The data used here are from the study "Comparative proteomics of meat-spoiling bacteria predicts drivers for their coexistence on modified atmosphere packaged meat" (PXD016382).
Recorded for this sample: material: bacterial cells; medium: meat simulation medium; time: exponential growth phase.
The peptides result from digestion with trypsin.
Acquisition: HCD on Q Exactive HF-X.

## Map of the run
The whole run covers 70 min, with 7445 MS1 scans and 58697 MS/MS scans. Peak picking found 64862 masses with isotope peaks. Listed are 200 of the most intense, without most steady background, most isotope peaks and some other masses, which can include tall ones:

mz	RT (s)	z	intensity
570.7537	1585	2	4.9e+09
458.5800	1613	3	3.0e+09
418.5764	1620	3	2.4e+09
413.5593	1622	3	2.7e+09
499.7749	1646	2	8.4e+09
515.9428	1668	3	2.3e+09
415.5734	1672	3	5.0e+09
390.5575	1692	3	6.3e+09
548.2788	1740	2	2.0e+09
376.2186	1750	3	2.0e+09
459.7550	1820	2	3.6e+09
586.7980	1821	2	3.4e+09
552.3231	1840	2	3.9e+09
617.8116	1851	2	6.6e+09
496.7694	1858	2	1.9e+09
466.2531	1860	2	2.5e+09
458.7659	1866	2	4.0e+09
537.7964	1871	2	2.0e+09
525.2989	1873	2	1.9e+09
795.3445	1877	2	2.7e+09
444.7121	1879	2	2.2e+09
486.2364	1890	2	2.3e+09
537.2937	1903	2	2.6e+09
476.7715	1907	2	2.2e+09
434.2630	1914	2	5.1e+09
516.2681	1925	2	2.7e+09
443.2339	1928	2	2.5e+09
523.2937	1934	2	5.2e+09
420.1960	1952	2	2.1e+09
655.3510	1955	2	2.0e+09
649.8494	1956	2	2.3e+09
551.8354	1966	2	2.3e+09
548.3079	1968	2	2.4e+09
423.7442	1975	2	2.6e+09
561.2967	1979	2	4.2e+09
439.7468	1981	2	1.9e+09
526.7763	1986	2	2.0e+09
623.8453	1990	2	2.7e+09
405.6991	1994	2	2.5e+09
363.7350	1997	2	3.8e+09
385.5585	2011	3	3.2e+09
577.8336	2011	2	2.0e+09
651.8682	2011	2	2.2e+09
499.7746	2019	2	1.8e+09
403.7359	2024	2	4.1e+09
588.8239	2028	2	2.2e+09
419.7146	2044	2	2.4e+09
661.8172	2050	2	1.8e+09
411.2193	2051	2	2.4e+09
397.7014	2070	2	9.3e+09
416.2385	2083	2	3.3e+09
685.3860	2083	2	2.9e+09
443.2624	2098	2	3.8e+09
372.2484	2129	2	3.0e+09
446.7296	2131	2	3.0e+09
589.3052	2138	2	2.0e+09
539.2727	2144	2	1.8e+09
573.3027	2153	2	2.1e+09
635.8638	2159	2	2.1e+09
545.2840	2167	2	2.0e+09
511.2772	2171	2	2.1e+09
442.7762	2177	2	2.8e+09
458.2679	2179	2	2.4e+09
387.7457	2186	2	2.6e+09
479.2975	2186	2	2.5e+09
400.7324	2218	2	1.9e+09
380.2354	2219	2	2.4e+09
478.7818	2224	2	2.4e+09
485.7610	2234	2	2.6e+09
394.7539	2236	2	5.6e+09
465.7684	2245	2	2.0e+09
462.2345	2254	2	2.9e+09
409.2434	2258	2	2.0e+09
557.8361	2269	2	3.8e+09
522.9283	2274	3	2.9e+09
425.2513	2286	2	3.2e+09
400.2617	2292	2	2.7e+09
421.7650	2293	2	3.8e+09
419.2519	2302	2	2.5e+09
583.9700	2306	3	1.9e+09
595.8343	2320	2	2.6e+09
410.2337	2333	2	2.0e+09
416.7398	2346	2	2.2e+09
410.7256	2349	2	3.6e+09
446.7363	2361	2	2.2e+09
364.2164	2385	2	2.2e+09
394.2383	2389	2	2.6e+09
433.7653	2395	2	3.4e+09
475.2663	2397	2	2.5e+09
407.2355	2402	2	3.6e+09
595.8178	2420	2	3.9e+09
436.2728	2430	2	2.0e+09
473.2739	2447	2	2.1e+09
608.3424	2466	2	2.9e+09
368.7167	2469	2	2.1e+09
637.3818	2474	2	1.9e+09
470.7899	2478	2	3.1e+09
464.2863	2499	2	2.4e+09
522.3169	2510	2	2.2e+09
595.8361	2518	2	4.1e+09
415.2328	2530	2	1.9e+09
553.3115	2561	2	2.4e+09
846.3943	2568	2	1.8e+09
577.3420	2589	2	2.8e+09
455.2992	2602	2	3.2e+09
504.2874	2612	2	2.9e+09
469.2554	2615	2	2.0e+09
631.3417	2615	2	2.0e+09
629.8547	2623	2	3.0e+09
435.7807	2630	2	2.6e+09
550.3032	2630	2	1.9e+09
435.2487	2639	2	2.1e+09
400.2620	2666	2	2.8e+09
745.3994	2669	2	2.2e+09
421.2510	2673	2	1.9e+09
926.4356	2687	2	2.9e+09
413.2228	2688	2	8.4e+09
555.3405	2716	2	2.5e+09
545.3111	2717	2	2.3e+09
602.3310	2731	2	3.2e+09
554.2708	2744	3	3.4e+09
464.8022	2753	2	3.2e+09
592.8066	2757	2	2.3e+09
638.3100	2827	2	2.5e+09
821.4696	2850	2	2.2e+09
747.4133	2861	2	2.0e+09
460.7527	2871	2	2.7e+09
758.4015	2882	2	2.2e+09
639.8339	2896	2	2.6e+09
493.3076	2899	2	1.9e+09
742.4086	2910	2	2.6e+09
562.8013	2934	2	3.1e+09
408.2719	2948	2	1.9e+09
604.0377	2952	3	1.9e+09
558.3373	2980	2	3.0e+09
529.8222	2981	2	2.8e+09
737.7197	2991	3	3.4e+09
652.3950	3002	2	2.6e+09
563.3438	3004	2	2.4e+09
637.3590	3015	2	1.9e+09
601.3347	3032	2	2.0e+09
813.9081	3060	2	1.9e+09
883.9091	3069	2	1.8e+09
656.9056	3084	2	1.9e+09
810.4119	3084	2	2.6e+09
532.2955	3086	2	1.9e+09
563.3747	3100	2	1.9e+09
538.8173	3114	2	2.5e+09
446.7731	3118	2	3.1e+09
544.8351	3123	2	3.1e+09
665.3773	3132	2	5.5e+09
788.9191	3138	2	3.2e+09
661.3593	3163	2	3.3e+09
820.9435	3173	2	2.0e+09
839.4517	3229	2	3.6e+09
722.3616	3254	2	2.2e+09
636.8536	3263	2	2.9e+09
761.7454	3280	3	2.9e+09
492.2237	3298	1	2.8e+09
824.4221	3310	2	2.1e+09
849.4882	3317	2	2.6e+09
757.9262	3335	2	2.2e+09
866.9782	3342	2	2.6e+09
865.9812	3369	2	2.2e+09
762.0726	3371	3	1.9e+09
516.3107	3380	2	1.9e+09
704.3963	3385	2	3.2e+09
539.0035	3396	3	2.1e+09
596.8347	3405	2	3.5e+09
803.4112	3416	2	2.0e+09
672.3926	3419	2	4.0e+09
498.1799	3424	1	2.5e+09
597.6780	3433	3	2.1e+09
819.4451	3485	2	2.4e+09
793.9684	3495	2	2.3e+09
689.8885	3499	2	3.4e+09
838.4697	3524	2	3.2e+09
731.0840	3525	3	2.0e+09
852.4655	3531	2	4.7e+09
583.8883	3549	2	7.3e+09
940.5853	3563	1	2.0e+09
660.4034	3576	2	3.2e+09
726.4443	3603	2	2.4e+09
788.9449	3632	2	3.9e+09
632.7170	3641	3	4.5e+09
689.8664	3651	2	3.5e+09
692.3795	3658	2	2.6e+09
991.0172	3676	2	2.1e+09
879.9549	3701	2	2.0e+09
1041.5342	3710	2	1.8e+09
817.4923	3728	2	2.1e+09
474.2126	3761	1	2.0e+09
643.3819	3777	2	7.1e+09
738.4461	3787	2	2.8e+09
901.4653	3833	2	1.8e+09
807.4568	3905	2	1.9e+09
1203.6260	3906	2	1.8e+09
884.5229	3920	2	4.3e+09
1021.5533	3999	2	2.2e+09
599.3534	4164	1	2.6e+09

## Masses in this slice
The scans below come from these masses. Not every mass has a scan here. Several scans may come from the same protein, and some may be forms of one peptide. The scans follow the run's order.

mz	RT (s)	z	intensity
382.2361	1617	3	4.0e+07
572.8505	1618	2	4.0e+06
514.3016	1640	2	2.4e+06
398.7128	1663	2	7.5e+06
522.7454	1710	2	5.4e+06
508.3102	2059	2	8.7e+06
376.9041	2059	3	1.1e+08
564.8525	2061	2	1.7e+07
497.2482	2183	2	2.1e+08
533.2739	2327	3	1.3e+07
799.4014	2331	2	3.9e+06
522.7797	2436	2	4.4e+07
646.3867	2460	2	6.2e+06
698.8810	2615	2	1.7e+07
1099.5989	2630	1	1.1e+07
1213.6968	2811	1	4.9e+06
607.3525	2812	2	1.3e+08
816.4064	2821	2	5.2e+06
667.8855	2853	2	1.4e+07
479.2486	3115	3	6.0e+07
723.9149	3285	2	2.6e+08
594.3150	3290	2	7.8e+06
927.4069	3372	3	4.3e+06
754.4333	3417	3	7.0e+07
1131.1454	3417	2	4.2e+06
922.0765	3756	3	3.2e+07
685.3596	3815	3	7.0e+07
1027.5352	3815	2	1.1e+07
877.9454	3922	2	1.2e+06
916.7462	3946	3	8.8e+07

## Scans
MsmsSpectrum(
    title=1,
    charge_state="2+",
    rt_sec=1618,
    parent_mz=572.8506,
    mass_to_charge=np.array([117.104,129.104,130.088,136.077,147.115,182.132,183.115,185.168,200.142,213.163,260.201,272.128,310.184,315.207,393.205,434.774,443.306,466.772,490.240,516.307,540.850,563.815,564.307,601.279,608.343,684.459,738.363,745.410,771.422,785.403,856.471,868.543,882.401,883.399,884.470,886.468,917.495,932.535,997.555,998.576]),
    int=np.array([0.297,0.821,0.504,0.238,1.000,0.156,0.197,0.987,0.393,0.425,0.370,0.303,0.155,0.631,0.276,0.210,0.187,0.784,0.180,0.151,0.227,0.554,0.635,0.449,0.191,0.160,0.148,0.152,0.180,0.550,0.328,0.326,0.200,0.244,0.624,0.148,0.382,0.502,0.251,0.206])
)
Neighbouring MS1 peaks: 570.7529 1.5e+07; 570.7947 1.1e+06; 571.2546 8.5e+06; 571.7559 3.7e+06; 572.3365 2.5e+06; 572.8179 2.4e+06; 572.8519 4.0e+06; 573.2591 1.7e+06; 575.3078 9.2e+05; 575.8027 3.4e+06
Interpreted peaks:
- y1+ +K, 147.115
- y3+ +PA, 315.207
- y4+ +K, 443.306
- y8+, 932.535
- y8++, 466.772
- y9++ +V, 516.307
- b2+ +IV, 213.163
- b9+, 998.576
- y1-H2O+, 129.104
- y1-NH3+, 130.088
- y2-H2O+, 200.142
- y8-CH4SO+, 868.543
- y8-CH4SO++, 434.774
- a2+, 185.168
- precursor-CH4SO++, 540.850
- int(TM(ox)QI), 490.240
Putative IDs: {"IVTM(ox)QIKPAK": "almost certain"}
From: Polyribonucleotide nucleotidyltransferase (pnp, A0A1D2KHP7)

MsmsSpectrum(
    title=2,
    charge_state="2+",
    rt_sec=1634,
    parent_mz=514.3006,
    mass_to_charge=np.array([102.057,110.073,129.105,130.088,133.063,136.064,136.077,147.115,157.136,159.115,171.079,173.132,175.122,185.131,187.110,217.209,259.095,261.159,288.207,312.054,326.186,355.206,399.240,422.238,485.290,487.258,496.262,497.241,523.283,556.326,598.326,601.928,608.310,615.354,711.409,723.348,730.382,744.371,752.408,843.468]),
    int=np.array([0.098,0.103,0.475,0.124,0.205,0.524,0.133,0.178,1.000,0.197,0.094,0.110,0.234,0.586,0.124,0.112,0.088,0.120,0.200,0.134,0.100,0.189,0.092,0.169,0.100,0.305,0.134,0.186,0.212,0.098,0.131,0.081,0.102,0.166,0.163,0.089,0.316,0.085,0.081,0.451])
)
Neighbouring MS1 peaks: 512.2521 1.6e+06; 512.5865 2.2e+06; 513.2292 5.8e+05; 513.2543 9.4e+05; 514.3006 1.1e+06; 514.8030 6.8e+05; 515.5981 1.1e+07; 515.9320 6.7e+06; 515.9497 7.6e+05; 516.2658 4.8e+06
Interpreted peaks:
- y1+ +N, 133.063
- y2+ +K, 261.159
- y4+ +PE, 487.258
- y5+ +K, 615.354
- y6+ +D, 730.382
- y7+ +L, 843.468
- y7++, 422.238
- b2+ +AL, 185.131
- y5-NH3+, 598.326
- a2+, 157.136
- immonium E, 102.057
Putative IDs: {"ALLDKPEKN": "almost certain"}
From: Polyribonucleotide nucleotidyltransferase (pnp, A0A1D2KHP7)

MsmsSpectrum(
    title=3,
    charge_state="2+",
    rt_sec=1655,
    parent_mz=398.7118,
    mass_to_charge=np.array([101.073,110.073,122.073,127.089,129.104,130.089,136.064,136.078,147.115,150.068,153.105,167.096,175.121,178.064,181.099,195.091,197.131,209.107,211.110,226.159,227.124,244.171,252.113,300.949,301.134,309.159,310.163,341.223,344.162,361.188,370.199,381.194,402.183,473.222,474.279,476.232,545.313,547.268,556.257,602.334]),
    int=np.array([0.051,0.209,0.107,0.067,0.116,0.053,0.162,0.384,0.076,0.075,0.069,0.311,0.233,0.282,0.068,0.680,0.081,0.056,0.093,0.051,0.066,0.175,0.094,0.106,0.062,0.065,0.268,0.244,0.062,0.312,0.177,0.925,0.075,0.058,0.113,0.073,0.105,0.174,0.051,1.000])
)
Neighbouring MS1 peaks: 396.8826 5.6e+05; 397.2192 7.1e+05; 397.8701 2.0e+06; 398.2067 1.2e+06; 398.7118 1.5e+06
Interpreted peaks:
- y1+ +R, 175.121
- y3+ +GE, 361.188
- y5+ +AL, 545.313
- y6+ +G, 602.334
- y7++ +H, 370.199
- b2+ +GH, 195.091
- b3+ +G, 252.113
- y3-NH3+, 344.162
- a2+, 167.096
- immonium H, 110.073
Putative IDs: {"GHGALGER": "almost certain"}
From: Polyribonucleotide nucleotidyltransferase (pnp, A0A1D2KHP7)

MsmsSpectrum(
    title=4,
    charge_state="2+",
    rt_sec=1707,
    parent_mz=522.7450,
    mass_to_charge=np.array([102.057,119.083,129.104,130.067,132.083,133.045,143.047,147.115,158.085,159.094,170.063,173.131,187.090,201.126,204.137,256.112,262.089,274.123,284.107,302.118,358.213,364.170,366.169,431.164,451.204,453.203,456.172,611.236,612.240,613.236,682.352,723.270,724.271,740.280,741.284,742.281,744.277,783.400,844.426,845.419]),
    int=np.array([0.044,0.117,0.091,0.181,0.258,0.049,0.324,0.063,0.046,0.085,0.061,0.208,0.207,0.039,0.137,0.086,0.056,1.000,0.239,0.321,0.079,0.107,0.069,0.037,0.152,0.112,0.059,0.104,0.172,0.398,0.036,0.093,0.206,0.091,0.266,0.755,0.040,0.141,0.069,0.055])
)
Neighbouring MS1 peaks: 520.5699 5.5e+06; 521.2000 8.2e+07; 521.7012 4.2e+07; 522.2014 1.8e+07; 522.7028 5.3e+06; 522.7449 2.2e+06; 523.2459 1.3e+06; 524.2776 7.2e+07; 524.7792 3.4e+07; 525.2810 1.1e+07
Interpreted peaks:
- y1+ +K, 147.115
- y6+, 682.352
- y7+ +T, 783.400
- b2+ +TC(cam), 262.089
- y2-NH3+, 201.126
Putative IDs: {"TC(cam)TESFTAK": "highly likely"}
From: Acyl-CoA thioesterase (ykhA, A0A1D2JWZ4)

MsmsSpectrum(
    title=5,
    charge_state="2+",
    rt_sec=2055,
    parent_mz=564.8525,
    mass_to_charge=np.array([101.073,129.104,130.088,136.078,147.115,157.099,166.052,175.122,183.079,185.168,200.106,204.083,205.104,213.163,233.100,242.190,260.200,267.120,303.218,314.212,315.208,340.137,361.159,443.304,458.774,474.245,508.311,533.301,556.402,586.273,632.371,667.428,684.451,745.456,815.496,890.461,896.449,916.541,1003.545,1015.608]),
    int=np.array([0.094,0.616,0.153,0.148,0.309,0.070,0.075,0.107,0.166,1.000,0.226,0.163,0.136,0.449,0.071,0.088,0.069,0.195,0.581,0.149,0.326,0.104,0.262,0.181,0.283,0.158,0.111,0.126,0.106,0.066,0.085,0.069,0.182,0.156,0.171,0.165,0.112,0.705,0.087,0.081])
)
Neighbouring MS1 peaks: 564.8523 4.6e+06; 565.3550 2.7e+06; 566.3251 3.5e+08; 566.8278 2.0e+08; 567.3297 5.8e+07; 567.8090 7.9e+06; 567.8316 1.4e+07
Against scan 1, this peptide measures about 16.00 Da lighter. Shared peaks include that scan's b2+, y1+, y3+ and y4+. Moved by the same mass, divided by the ion's charge: that scan's y8+ to 916.541, y8++ to 458.774, y9++ to 508.311.
Interpreted peaks:
- y1+ +K, 147.115
- y3+ +PA, 315.208
- y4+ +K, 443.304
- y6+ +QI, 684.451
- y7+ +M, 815.496
- y8+ +T, 916.541
- y8++, 458.774
- y9+ +V, 1015.608
- y9++, 508.311
- b2+ +IV, 213.163
- b3+ +T, 314.212
- y1-H2O+, 129.104
- y1-NH3+, 130.088
- y6-NH3+, 667.428
- a2+, 185.168
- int(TM-CO), 205.104
- int(TM), 233.100
- int(IK), 242.190
- int(TMQ), 361.159
- int(TMQI), 474.245
- immonium Q, 101.073
Putative IDs: {"IVTMQIKPAK": "almost certain"}
From: Polyribonucleotide nucleotidyltransferase (pnp, A0A1D2KHP7)

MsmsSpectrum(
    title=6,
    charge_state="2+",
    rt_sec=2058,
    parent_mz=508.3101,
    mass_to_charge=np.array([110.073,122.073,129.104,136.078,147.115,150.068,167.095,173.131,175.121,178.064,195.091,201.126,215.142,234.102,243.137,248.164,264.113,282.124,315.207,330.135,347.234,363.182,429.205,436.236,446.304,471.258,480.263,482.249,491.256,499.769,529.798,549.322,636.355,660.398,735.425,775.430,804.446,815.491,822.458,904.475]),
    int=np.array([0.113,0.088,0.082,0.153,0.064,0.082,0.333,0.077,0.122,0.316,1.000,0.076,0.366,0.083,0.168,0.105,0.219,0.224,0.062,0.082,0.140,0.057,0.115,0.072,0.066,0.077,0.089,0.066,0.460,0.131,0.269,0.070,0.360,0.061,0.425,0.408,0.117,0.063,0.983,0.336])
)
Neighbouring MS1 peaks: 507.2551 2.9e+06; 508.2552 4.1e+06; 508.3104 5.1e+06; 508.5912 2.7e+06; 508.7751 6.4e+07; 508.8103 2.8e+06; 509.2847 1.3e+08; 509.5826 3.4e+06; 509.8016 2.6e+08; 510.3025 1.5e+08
Interpreted peaks: no ion series assigned
Putative IDs: no peptide assigned

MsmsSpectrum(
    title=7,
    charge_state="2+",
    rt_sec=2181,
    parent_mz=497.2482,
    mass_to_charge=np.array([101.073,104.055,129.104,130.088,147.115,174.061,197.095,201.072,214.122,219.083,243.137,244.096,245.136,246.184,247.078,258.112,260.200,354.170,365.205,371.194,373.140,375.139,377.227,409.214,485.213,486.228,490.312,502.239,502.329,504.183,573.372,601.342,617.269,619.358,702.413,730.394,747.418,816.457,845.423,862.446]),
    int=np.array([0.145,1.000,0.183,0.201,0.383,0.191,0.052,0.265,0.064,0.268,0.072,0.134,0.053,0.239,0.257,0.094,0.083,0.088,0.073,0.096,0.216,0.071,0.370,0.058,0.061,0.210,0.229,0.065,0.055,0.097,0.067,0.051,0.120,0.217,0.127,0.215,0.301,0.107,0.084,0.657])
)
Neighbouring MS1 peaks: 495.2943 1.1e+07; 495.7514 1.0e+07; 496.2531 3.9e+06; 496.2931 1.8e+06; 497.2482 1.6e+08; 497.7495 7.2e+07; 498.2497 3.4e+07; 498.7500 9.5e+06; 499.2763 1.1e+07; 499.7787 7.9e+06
Interpreted peaks:
- y1+ +K, 147.115
- y2+ +V, 246.184
- y3+ +M, 377.227
- y4+ +I, 490.312
- y5+ +E, 619.358
- y6+ +Q, 747.418
- y7+ +D, 862.446
- b2+ +MD, 247.078
- b3+ +Q, 375.139
- b4+ +E, 504.183
- b5+ +I, 617.269
- y1-H2O+, 129.104
- y1-NH3+, 130.088
- y5-H2O+, 601.342
- y6-NH3+, 730.394
- y6-H2O++, 365.205
- y7-NH3+, 845.423
- a2+, 219.083
- int(EI), 243.137
- int(DQ), 244.096
- int(IM), 245.136
- int(QE), 258.112
- int(DQE), 373.140
- int(DQEI), 486.228
- int(QEIM), 502.239
- immonium Q, 101.073
- immonium M, 104.055
Putative IDs: {"MDQEIMVK": "almost certain"}
From: Polyribonucleotide nucleotidyltransferase (pnp, A0A1D2KHP7)

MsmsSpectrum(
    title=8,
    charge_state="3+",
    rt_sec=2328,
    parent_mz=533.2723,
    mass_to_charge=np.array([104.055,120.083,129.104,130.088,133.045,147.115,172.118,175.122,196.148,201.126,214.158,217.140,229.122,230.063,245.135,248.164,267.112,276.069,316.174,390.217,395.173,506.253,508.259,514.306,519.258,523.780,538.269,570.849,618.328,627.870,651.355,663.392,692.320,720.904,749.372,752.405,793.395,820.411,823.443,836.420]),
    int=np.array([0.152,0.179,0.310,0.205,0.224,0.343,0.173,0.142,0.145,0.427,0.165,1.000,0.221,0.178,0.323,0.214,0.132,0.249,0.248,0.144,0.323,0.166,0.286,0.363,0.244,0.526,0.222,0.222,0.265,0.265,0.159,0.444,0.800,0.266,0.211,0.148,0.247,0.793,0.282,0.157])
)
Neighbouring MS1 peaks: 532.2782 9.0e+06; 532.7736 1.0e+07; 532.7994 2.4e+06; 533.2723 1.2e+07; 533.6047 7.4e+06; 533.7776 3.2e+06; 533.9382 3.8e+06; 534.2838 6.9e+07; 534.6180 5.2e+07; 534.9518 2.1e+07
Interpreted peaks:
- y1+ +K, 147.115
- y2+ +T, 248.164
- y4+ +EE, 506.253
- y6+ +GE, 692.320
- b2+ +EH, 267.112
- b3+ +Q, 395.173
- b4+ +I, 508.259
- b7+ +IDG, 793.395
- y1-H2O+, 129.104
- y1-NH3+, 130.088
- b10-NH3++, 538.269
Putative IDs: {"EHQIIDGLGEEETK": "almost certain"}
From: Polyribonucleotide nucleotidyltransferase (pnp, A0A1D2KHP7)

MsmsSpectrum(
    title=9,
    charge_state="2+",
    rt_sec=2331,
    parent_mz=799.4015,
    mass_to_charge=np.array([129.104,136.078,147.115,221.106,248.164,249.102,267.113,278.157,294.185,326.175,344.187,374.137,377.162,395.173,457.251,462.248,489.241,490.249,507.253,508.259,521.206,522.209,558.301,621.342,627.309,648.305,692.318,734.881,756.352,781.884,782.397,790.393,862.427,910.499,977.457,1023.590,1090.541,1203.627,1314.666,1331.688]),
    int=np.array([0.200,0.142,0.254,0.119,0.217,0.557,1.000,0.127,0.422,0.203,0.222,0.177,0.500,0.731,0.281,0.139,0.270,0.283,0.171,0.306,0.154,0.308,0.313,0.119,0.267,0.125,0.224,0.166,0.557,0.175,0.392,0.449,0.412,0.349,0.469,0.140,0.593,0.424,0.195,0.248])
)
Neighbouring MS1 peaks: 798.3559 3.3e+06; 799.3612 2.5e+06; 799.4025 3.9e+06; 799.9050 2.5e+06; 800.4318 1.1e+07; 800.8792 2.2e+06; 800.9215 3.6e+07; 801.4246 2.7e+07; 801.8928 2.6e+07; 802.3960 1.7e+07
Same neutral mass as scan 8, at another charge and at about the same time. The peaks in common include scan 8's b2+, b3+, b4+, y1+, y2+ and y6+.
Interpreted peaks:
- y1+ +K, 147.115
- y2+ +T, 248.164
- y6+, 692.318
- y8+ +GL, 862.427
- y9+ +D, 977.457
- y10+ +I, 1090.541
- y11+ +I, 1203.627
- y12+ +Q, 1331.688
- y13++ +H, 734.881
- b2+ +EH, 267.113
- b3+ +Q, 395.173
- b4+ +I, 508.259
- b5+ +I, 621.342
- y1-H2O+, 129.104
- y12-NH3+, 1314.666
- b2-H2O+, 249.102
- b3-H2O+, 377.162
- b4-H2O+, 490.249
- precursor-H2O++, 790.393
Putative IDs: {"EHQIIDGLGEEETK": "almost certain"}
From: Polyribonucleotide nucleotidyltransferase (pnp, A0A1D2KHP7)

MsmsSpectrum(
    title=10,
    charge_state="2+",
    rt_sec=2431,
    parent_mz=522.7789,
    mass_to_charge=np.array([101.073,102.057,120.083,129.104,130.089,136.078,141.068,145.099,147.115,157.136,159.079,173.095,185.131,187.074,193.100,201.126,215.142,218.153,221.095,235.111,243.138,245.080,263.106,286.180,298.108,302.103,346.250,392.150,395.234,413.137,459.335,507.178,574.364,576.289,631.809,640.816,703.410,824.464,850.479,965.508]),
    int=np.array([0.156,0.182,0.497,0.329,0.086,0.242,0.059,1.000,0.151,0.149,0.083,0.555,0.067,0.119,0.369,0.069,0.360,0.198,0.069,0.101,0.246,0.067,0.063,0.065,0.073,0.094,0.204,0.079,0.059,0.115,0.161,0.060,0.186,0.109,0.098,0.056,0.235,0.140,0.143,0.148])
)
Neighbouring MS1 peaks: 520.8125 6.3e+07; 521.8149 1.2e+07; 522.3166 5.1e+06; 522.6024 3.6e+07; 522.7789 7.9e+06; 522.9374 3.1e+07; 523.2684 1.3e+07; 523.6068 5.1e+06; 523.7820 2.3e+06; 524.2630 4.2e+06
Interpreted peaks:
- y1+ +K, 147.115
- y3+ +FT, 395.234
- y8+, 824.464
- b2+ +GY, 221.095
- y1-NH3+, 130.089
- a2+, 193.100
- immonium F, 120.083
- immonium Y, 136.078
Putative IDs: {"GYSGTAIFTK": "highly likely"}
From: Apurinic/apyrimidinic endonuclease (xth, A0A1D2LXK3)

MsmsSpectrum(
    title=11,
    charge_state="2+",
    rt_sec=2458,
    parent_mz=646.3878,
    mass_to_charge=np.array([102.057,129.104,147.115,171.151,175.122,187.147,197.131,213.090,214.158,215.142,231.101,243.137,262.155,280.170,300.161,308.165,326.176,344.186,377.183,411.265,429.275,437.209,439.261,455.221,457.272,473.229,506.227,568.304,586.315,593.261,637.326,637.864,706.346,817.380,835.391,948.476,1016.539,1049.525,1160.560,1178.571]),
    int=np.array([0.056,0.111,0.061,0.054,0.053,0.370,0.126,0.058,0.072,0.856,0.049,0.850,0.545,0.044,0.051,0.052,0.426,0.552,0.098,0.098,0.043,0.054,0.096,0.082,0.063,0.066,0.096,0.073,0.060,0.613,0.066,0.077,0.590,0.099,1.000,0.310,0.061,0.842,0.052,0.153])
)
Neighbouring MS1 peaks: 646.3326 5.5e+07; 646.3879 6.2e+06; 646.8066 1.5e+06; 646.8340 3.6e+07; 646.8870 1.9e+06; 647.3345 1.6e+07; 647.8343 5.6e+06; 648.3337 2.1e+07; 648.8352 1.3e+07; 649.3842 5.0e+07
Interpreted peaks:
- y1+ +K, 147.115
- a2+, 214.158
- precursor-NH3++, 637.864
Putative IDs: {"QLAIGHINNALK": "about even"}
From: Aspartokinase (CNY62_12435, A0A1D2LWU8), if the peptide is right

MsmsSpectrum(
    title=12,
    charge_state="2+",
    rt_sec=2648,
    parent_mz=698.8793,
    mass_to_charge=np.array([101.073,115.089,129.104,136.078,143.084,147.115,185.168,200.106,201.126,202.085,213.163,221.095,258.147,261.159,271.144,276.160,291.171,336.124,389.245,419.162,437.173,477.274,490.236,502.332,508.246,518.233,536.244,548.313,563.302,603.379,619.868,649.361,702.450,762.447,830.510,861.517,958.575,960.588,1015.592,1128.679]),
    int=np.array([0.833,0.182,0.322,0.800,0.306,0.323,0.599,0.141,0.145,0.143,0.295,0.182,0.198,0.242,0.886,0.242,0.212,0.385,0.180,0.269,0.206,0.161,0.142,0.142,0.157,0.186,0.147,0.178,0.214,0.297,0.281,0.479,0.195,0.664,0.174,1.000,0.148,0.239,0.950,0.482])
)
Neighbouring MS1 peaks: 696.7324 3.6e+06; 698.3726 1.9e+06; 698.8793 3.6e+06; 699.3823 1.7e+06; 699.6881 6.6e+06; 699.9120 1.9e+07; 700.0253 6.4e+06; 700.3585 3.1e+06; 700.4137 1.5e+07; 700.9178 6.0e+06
Interpreted peaks:
- y1+ +K, 147.115
- y3+ +GS, 291.171
- y5+ +SV, 477.274
- y6+ +A, 548.313
- y7+ +T, 649.361
- y8+ +L, 762.447
- y9+ +V, 861.517
- y10+ +V, 960.588
- b2+ +YG, 221.095
- b3+ +D, 336.124
- b4+ +T, 437.173
- b5+ +V, 536.244
- y1-H2O+, 129.104
- b4-H2O+, 419.162
- b5-H2O+, 518.233
- a5+, 508.246
- int(VL-CO), 185.168
- int(TV), 201.126
- int(VL), 213.163
- int(ASV), 258.147
- immonium Y, 136.078
Putative IDs: {"YGDTVVLTASVGSK": "almost certain"}
From: Polyribonucleotide nucleotidyltransferase (pnp, A0A1D2KHP7)

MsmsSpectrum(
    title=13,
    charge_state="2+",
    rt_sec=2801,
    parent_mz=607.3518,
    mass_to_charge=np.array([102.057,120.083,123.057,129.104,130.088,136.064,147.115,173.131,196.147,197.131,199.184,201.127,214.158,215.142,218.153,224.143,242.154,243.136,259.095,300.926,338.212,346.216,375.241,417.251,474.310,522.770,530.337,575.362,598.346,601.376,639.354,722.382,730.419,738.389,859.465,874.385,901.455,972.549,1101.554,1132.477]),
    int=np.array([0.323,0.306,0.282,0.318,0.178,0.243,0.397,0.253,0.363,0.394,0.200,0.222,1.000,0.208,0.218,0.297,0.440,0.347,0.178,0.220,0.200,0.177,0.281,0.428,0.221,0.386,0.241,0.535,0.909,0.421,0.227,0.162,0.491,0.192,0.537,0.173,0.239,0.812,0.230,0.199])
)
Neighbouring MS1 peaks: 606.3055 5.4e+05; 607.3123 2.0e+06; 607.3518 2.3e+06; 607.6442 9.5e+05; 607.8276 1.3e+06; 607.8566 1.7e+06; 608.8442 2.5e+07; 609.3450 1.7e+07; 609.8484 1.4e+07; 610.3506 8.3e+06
Interpreted peaks:
- y1+ +K, 147.115
- y2+ +A, 218.153
- y3+ +Q, 346.216
- y4+ +A, 417.251
- y5+ +L, 530.337
- y6+ +A, 601.376
- y7+ +E, 730.419
- y8+ +E, 859.465
- y9+ +L, 972.549
- b2+ +QI, 242.154
- y1-H2O+, 129.104
- y1-NH3+, 130.088
- y2-NH3+, 201.127
- b2-H2O+, 224.143
- b3-NH3+, 338.212
- a2+, 214.158
- precursor-H2O++, 598.346
- int(LE-CO), 215.142
- int(LE), 243.136
- int(EE), 259.095
- immonium E, 102.057
Putative IDs: {"QILEEALAQAK": "almost certain"}
From: Polyribonucleotide nucleotidyltransferase (pnp, A0A1D2KHP7)
Likely co-fragmented peptide: KGDELDSEEELTVLSR [z=3] - y3+ 375.241, y4+ 474.310, y5+ 575.362, b8+ 874.385, b10+ 1132.477

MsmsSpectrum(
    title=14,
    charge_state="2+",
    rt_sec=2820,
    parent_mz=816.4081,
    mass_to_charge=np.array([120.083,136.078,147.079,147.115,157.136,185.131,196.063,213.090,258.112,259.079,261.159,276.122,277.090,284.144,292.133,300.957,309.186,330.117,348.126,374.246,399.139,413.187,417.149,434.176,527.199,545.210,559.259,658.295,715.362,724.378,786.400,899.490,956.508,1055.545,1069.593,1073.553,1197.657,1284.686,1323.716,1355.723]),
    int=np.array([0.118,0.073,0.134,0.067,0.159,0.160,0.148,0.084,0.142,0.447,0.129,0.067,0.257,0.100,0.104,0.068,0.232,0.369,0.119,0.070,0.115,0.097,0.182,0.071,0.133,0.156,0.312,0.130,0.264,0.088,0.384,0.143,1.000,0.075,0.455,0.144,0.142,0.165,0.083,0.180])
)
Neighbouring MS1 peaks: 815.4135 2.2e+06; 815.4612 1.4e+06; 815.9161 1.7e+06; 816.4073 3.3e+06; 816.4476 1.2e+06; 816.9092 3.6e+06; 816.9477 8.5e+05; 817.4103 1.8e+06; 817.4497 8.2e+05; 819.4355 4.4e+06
Interpreted peaks:
- y1+ +Q, 147.079
- y2+ +E, 276.122
- y4+ +PW, 559.259
- y5+ +R, 715.362
- y6+ +A, 786.400
- y7+ +L, 899.490
- y8+ +G, 956.508
- y9+ +L, 1069.593
- y10+ +Q, 1197.657
- y11+ +S, 1284.686
- y12+ +A, 1355.723
- b2+ +EM(ox), 277.090
- b3+ +A, 348.126
- b10+, 1073.553
- y2-H2O+, 258.112
- b2-CH4SO+, 213.090
- b2-H2O+, 259.079
- b3-H2O+, 330.117
- b4-H2O+, 417.149
- b5-H2O+, 545.210
- b6-H2O+, 658.295
- b10-H2O+, 1055.545
- int(LA-CO), 157.136
- int(LA), 185.131
- int(PW), 284.144
- int(PWE), 413.187
- int(M(ox)ASQ), 434.176
Putative IDs: {"EM(ox)ASQLGLARPWEQ": "almost certain"}
From: Acyl-CoA thioesterase (ykhA, A0A1D2JWZ4)

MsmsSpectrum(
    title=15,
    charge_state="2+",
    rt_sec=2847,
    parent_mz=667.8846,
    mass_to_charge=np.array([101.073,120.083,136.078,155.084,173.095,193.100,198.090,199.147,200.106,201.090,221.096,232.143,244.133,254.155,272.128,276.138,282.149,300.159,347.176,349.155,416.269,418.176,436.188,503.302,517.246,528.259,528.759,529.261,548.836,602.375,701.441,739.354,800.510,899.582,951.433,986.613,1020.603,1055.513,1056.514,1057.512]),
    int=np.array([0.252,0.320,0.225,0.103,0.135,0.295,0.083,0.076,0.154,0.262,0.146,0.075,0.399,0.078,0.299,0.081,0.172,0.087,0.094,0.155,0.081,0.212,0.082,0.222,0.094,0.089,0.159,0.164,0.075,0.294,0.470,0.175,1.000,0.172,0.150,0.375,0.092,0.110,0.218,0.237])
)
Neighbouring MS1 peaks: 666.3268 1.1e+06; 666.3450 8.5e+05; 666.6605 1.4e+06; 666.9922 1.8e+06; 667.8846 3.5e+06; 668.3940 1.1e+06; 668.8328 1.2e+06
Interpreted peaks:
- y2+ +GR, 232.143
- y4+ +AI, 416.269
- y5+ +S, 503.302
- y6+ +V, 602.375
- y7+ +V, 701.441
- y8+ +V, 800.510
- y9+ +V, 899.582
- y10+ +S, 986.613
- b2+ +GY, 221.096
- b3+ +Q, 349.155
- b4+ +S, 436.188
- y11-H2O++, 548.836
- b4-H2O+, 418.176
- b5-H2O+, 517.246
- a2+, 193.100
- int(VV), 199.147
- immonium Q, 101.073
- immonium Y, 136.078
Putative IDs: {"GYQSVVVVSAIGR": "almost certain"}
From: Aspartokinase (CNY62_12435, A0A1D2LWU8)

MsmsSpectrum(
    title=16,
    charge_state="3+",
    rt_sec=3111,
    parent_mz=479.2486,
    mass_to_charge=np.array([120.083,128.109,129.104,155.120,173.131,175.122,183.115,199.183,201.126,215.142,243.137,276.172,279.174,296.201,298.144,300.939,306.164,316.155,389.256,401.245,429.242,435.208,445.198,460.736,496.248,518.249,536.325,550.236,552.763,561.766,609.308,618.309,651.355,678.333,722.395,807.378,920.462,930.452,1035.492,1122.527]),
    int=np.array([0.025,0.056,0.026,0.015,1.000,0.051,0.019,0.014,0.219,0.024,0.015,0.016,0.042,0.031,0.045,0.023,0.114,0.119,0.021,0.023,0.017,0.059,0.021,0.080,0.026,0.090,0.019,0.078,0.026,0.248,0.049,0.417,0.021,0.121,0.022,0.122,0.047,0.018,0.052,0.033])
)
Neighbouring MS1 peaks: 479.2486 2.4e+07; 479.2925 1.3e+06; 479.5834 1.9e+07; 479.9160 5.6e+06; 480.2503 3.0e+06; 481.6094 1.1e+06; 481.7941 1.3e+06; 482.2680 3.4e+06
Interpreted peaks:
- y1+ +R, 175.122
- y2+ +M, 306.164
- y3+ +E, 435.208
- y4+ +D, 550.236
- y5+ +K, 678.333
- y6+ +E, 807.378
- y7+ +L, 920.462
- y7++, 460.736
- y8+ +D, 1035.492
- y8++, 518.249
- y9+ +S, 1122.527
- y9++, 561.766
- y10++ +L, 618.309
- b2+ +SI, 201.126
- b4+ +LS, 401.245
- y9-H2O++, 552.763
- y10-H2O++, 609.308
- b2-H2O+, 183.115
- b3-H2O+, 296.201
- a2+, 173.131
- int(LE-CO), 215.142
- int(LE), 243.137
- int(LSD-H2O), 298.144
- int(LSD), 316.155
- int(ILSD), 429.242
- int(SDLE), 445.198
Putative IDs: {"SILSDLEKDEMR": "almost certain"}
From: Polyribonucleotide nucleotidyltransferase (pnp, A0A1D2KHP7)

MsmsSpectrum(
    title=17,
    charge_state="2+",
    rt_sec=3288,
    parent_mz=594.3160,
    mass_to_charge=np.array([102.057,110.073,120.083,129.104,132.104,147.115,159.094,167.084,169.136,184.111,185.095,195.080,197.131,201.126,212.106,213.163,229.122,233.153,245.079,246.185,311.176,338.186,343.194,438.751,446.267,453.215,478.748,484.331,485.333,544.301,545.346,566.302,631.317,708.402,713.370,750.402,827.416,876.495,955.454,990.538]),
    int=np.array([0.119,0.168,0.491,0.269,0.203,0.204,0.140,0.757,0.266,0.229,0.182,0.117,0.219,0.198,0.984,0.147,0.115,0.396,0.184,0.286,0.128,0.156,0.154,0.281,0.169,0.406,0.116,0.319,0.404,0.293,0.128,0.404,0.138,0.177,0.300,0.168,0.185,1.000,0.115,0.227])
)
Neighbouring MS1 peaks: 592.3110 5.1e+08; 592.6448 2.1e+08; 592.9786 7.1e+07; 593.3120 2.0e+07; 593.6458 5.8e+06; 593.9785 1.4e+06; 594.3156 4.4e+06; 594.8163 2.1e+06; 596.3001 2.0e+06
Interpreted peaks:
- y1+ +L, 132.104
- y2+ +T, 233.153
- b2+ +SL, 201.126
- b3+ +H, 338.186
- b4+ +D, 453.215
- b5+ +I, 566.302
- b6+ +F, 713.370
- b7+ +N, 827.416
- immonium H, 110.073
- immonium F, 120.083
Putative IDs: {"SLHDIFNQTL": "almost certain"}
From: Aspartokinase (CNY62_12435, A0A1D2LWU8)

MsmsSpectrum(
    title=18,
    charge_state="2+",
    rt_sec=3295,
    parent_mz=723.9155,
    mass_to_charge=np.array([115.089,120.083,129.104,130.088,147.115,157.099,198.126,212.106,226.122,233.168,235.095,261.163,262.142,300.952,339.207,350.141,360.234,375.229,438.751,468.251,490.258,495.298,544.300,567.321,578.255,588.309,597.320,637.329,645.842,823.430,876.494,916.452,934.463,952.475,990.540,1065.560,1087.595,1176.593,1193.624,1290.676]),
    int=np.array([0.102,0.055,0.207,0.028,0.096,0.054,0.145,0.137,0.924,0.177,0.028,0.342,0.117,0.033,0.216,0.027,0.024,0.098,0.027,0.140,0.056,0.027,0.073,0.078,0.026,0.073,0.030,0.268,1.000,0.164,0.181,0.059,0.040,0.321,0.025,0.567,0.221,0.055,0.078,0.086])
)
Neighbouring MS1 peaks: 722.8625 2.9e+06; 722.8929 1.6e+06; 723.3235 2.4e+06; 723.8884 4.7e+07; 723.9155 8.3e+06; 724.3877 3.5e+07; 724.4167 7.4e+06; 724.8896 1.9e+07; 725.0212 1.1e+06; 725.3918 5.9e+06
Interpreted peaks:
- y1+ +K, 147.115
- y3+ +EV, 375.229
- y8+, 876.494
- y8++, 438.751
- y9+ +N, 990.540
- y10+ +P, 1087.595
- y10++, 544.300
- b2+ +LF, 261.163
- b3+ +V, 360.234
- y1-H2O+, 129.104
- y1-NH3+, 130.088
- a2+, 233.168
- immonium F, 120.083
Putative IDs: {"LFVPNPAYVAEVK": "almost certain"}
From: Polyribonucleotide nucleotidyltransferase (pnp, A0A1D2KHP7)
Likely co-fragmented peptide: GVPQIEVSFDIDK [z=2] - b2+ 157.099, y2+ 262.142, y4+ 490.258, b5+ 495.298, y5+ 637.329, y7+ 823.430, y8+ 952.475, y9+ 1065.560, y10+ 1193.624, y11+ 1290.676

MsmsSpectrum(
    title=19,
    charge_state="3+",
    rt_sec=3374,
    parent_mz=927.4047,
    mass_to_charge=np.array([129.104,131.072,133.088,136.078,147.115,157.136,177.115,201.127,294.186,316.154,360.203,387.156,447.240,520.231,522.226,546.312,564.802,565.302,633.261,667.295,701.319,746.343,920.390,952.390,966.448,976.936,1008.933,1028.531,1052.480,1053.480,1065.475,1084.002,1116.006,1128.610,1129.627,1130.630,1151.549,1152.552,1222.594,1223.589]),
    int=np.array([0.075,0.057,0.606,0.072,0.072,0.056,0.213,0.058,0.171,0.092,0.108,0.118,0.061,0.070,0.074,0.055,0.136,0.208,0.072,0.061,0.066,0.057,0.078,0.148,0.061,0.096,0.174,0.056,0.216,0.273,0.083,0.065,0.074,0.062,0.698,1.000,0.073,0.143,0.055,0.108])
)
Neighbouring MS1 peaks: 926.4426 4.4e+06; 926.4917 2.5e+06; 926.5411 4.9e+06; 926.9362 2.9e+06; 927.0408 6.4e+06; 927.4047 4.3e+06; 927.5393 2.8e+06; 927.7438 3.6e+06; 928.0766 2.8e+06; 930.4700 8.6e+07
Interpreted peaks:
- y1+ +K, 147.115
- y2+ +F, 294.186
- y16++, 952.390
- y17++ +L, 1008.933
- y18++ +I, 1065.475
- y19++ +T, 1116.006
- b4+, 387.156
- y16-CH4SO++, 920.390
- y17-CH4SO++, 976.936
- y19-CH4SO++, 1084.002
- b6-H2O+, 633.261
- b7-H2O+, 746.343
- a2+, 129.104
- immonium Y, 136.078
Putative IDs: {"VGDDYTILSDIQGM(ox)EDHFGDM(ox)DFK": "highly likely"}
From: Polyribonucleotide nucleotidyltransferase (pnp, A0A1D2KHP7)
Likely co-fragmented peptide: SLDEGQAVSFDVEDGQR [z=2] - b2+ 201.127, b3+ 316.154, y3+ 360.203, b7+ 701.319, y9+ 1052.480, y10+ 1151.549, y11+ 1222.594

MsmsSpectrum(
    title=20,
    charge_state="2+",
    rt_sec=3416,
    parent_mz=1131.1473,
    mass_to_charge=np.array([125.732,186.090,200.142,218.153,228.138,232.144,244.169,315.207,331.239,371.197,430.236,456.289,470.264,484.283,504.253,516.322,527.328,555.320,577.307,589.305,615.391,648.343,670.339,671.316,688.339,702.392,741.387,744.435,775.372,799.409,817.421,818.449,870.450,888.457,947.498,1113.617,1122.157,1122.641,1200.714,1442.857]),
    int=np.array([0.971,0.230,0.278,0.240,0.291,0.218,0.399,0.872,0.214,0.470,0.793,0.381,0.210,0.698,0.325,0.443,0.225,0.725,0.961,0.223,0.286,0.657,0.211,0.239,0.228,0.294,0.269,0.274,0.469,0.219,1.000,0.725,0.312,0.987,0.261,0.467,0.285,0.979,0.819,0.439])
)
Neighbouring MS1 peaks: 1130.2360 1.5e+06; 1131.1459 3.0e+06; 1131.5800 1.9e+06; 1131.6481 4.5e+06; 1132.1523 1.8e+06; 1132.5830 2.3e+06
Interpreted peaks:
- y2+ +AK, 218.153
- y3+ +I, 331.239
- y5+ +GQ, 516.322
- y6+ +V, 615.391
- y7+ +E, 744.435
- y11+, 1200.714
- y14+ +GGK, 1442.857
- b2+ +QV, 228.138
- b4+ +FE, 504.253
- b6-H2O+, 688.339
- a2+, 200.142
- precursor-NH3++, 1122.641
Putative IDs: {"QVFETTLGGKPFVIEVGQIAK": "highly likely"}
From: Polyribonucleotide nucleotidyltransferase (pnp, A0A1D2KHP7)

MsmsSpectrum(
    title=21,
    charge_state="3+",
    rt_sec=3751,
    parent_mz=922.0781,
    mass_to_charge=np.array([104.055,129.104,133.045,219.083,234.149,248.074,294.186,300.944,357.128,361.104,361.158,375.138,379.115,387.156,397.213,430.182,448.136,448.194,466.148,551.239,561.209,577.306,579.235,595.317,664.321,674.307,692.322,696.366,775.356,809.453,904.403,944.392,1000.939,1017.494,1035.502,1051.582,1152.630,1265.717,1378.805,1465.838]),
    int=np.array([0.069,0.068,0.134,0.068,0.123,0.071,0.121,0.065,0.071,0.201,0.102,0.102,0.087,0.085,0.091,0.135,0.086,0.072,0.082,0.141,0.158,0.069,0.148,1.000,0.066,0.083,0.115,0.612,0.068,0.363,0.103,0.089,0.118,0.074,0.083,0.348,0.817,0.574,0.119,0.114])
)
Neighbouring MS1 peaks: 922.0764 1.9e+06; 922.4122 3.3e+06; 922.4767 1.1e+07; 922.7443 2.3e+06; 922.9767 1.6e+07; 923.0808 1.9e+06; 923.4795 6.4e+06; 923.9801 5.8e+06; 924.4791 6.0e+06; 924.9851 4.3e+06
Interpreted peaks:
- y2+ +FK, 294.186
- y16++, 944.392
- y17++ +L, 1000.939
- b4+, 387.156
- a2+, 129.104
- immonium M, 104.055
Putative IDs: {"VGDDYTILSDIQGM(ox)EDHFGDMDFK": "about even", "VGDDYTILSDIQGMEDHFGDM(ox)DFK": "less likely"}
Same sequence; the site is what is uncertain.
From: Polyribonucleotide nucleotidyltransferase (pnp, A0A1D2KHP7), if the peptide is right
Likely co-fragmented peptide: MSC(cam)SLLTEILTPTYSK [z=2] - b2+ 219.083, y2+ 234.149, b3+ 379.115, y3+ 397.213, b4+ 466.148, b5+ 579.235, y5+ 595.317, b6+ 692.322, y6+ 696.366, y7+ 809.453, b9+ 1035.502, y9+ 1051.582, y10+ 1152.630, y11+ 1265.717, y12+ 1378.805, y13+ 1465.838

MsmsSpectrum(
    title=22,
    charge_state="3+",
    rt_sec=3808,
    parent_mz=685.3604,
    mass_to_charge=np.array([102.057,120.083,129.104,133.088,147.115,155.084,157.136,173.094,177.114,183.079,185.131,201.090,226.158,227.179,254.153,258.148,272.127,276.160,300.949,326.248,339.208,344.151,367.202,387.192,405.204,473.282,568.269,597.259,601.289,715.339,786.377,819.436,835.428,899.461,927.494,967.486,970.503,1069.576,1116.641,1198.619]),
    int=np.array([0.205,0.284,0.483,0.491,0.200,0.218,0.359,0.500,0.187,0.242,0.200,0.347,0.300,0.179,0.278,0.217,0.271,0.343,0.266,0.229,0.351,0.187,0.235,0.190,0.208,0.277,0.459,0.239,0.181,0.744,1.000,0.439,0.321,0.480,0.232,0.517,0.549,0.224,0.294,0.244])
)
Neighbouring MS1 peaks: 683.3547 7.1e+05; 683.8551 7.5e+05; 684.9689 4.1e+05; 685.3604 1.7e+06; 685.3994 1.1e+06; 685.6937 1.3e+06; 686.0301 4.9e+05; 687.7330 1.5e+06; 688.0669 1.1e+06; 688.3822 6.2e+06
Interpreted peaks:
- y1+ +K, 147.115
- y2+ +E, 276.160
- y3+ +E, 405.204
- y4+ +Y, 568.269
- y5+ +F, 715.339
- y6+ +A, 786.377
- y7+ +L, 899.461
- y8+ +A, 970.503
- y9+ +V, 1069.576
- y10+ +E, 1198.619
- y14++, 835.428
- y16++ +AI, 927.494
- b2+ +EA, 201.090
- b3+ +A, 272.127
- y1-H2O+, 129.104
- y2-H2O+, 258.148
- y3-H2O+, 387.192
- b2-H2O+, 183.079
- b4-H2O+, 367.202
- b6-H2O+, 597.259
- b9-H2O+, 967.486
- a1+, 102.057
- a2+, 173.094
- int(AI-CO), 157.136
- int(AI), 185.131
- int(IDD), 344.151
- immonium F, 120.083
Putative IDs: {"EAAIDDLKEVALAFYEEK": "almost certain"}
From: Polyribonucleotide nucleotidyltransferase (pnp, A0A1D2KHP7)

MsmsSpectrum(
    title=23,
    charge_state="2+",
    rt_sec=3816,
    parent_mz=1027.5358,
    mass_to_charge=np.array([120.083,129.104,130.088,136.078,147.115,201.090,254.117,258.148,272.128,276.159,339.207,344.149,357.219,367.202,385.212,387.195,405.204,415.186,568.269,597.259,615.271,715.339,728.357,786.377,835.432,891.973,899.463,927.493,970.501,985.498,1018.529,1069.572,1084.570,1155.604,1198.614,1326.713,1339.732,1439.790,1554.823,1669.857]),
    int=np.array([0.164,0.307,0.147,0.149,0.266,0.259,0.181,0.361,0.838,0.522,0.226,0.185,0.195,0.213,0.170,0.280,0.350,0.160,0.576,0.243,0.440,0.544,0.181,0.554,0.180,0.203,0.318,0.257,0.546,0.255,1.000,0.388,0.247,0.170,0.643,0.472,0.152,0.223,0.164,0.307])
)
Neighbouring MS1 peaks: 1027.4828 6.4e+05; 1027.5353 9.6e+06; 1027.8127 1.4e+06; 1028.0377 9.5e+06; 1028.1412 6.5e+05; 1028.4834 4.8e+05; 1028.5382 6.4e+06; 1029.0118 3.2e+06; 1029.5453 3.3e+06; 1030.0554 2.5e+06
Same neutral mass as scan 22, at another charge and at about the same time. Recurring here: scan 22's y5+, y6+, y7+, y8+, y9+, y10+, y14++ and y16++.
Interpreted peaks:
- y1+ +K, 147.115
- y2+ +E, 276.159
- y3+ +E, 405.204
- y4+ +Y, 568.269
- y5+ +F, 715.339
- y6+ +A, 786.377
- y7+ +L, 899.463
- y8+ +A, 970.501
- y9+ +V, 1069.572
- y10+ +E, 1198.614
- y11+ +K, 1326.713
- y12+ +L, 1439.790
- y13+ +D, 1554.823
- y14+ +D, 1669.857
- y14++, 835.432
- y15++ +I, 891.973
- y16++ +A, 927.493
- b2+ +EA, 201.090
- b3+ +A, 272.128
- b4+ +I, 385.212
- b6+ +DD, 615.271
- b7+ +L, 728.357
- b9+ +KE, 985.498
- b10+ +V, 1084.570
- b11+ +A, 1155.604
- b13+ +LA, 1339.732
- y1-H2O+, 129.104
- y1-NH3+, 130.088
- y2-H2O+, 258.148
- y3-H2O+, 387.195
- b3-H2O+, 254.117
- b4-H2O+, 367.202
- b6-H2O+, 597.259
- a4+, 357.219
- precursor-H2O++, 1018.529
- int(IDD), 344.149
- int(AIDD), 415.186
- immonium F, 120.083
- immonium Y, 136.078
Putative IDs: {"EAAIDDLKEVALAFYEEK": "almost certain"}
From: Polyribonucleotide nucleotidyltransferase (pnp, A0A1D2KHP7)

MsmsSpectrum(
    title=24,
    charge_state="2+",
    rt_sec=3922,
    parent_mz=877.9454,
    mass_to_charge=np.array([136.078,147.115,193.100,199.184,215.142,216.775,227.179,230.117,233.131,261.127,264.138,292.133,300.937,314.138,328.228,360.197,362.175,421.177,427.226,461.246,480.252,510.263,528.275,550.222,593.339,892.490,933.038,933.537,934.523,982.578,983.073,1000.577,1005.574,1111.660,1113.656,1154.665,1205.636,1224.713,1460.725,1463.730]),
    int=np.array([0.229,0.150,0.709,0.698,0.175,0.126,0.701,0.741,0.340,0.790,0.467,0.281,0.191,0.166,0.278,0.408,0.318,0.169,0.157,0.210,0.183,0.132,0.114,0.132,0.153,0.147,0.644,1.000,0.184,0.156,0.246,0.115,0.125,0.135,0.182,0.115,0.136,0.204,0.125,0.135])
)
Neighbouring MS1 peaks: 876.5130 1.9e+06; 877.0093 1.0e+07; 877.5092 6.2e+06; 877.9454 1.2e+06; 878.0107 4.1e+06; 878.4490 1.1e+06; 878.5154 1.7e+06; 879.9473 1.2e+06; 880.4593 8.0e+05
Interpreted peaks:
- y1+ +K, 147.115
- y4+ +GEF, 480.252
- y5+ +L, 593.339
- y8+ +ADI, 892.490
- y9+ +L, 1005.574
- b2+ +(cam)-YA, 292.133
- b3+ +E, 421.177
- b4+ +E, 550.222
- a1+, 193.100
- a2+, 264.138
- immonium Y, 136.078
Putative IDs: {"(cam)-YAEEAELADILGEFK": "more likely than not"}
From: Polyribonucleotide nucleotidyltransferase (pnp, A0A1D2KHP7), if the peptide is right

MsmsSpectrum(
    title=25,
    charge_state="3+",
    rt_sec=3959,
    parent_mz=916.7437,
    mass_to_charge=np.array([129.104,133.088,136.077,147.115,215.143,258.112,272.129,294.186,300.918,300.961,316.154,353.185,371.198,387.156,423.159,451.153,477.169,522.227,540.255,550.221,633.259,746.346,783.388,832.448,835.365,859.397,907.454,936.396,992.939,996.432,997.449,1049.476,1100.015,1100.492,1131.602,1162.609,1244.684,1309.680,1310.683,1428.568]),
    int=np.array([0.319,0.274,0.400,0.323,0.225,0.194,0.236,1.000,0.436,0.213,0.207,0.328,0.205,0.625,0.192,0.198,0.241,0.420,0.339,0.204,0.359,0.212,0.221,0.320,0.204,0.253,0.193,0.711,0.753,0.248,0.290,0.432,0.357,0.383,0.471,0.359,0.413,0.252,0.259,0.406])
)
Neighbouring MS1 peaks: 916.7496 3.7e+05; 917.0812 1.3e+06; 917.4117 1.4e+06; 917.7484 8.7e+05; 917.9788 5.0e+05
Relative to scan 19, this peptide measures about 31.98 Da lighter. The peaks in common include that scan's b4+, y1+ and y2+. Shifted by that mass, divided by the ion's charge: scan 19's y16++ to 936.396, y17++ to 992.939, y18++ to 1049.476, y19++ to 1100.015.
Interpreted peaks:
- y1+ +K, 147.115
- y2+ +F, 294.186
- y4+ +MD, 540.255
- y8+, 996.432
- y12+, 1428.568
- y14++ +IQ, 835.365
- y16++ +SD, 936.396
- y17++ +L, 992.939
- y18++ +I, 1049.476
- y19++ +T, 1100.015
- b3+ +VGD, 272.129
- b4+ +D, 387.156
- b5+ +Y, 550.221
- b6-H2O+, 633.259
- b7-H2O+, 746.346
- a2+, 129.104
- a5+, 522.227
- int(TI), 215.143
- int(LSD), 316.154
- int(GDDY), 451.153
- immonium Y, 136.077
Putative IDs: {"VGDDYTILSDIQGMEDHFGDMDFK": "almost certain"}
From: Polyribonucleotide nucleotidyltransferase (pnp, A0A1D2KHP7)

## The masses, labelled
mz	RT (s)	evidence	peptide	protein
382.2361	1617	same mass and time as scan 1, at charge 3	IVTM(ox)QIKPAK	pnp
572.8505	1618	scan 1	IVTM(ox)QIKPAK	pnp
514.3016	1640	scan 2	ALLDKPEKN	pnp
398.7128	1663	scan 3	GHGALGER	pnp
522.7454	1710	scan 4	TC(cam)TESFTAK	ykhA
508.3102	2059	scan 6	unknown	-
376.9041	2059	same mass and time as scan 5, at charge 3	IVTMQIKPAK	pnp
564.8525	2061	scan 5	IVTMQIKPAK	pnp
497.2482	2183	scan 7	MDQEIMVK	pnp
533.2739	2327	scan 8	EHQIIDGLGEEETK	pnp
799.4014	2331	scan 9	EHQIIDGLGEEETK	pnp
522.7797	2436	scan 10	GYSGTAIFTK	xth
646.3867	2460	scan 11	QLAIGHINNALK (uncertain)	Aspartokinase (A0A1D2LWU8), if the peptide is right
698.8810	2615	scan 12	YGDTVVLTASVGSK	pnp
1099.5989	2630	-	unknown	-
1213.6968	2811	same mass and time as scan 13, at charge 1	QILEEALAQAK	pnp
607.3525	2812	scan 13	QILEEALAQAK	pnp
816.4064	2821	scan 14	EM(ox)ASQLGLARPWEQ	ykhA
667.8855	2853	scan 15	GYQSVVVVSAIGR	Aspartokinase (A0A1D2LWU8)
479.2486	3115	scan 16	SILSDLEKDEMR	pnp
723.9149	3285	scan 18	LFVPNPAYVAEVK	pnp
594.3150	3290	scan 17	SLHDIFNQTL	Aspartokinase (A0A1D2LWU8)
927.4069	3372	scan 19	VGDDYTILSDIQGM(ox)EDHFGDM(ox)DFK	pnp
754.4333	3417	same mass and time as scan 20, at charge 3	QVFETTLGGKPFVIEVGQIAK	pnp
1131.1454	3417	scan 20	QVFETTLGGKPFVIEVGQIAK	pnp
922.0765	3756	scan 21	VGDDYTILSDIQGM(ox)EDHFGDMDFK (only a guess)	pnp, if the peptide is right
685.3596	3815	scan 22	EAAIDDLKEVALAFYEEK	pnp
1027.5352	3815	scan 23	EAAIDDLKEVALAFYEEK	pnp
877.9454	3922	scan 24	(cam)-YAEEAELADILGEFK (uncertain)	pnp, if the peptide is right
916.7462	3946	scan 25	VGDDYTILSDIQGMEDHFGDMDFK	pnp

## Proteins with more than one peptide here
- Scans 1, 2, 3, 5, 7, 8, 9, 12, 13, 16, 18, 19, 20, 22, 23 and 25: 12 peptides of Polyribonucleotide nucleotidyltransferase (pnp, A0A1D2KHP7). These scans cover residues 5-25, 35-48, 234-246, 266-283, 299-310, 365-378, 406-413, 475-498, 521-531, 559-568, 672-679 and 695-703 of its 703 residues. Scans 21 and 24 may belong here too.
- Scans 4 and 14: 2 peptides of Acyl-CoA thioesterase (ykhA, A0A1D2JWZ4). These scans cover residues 6-14 and 159-172 of its 172 residues.
- Scans 15 and 17: 2 peptides of Aspartokinase (CNY62_12435, A0A1D2LWU8). These scans cover residues 33-45 and 395-404 of its 404 residues. Scan 11 may belong here too.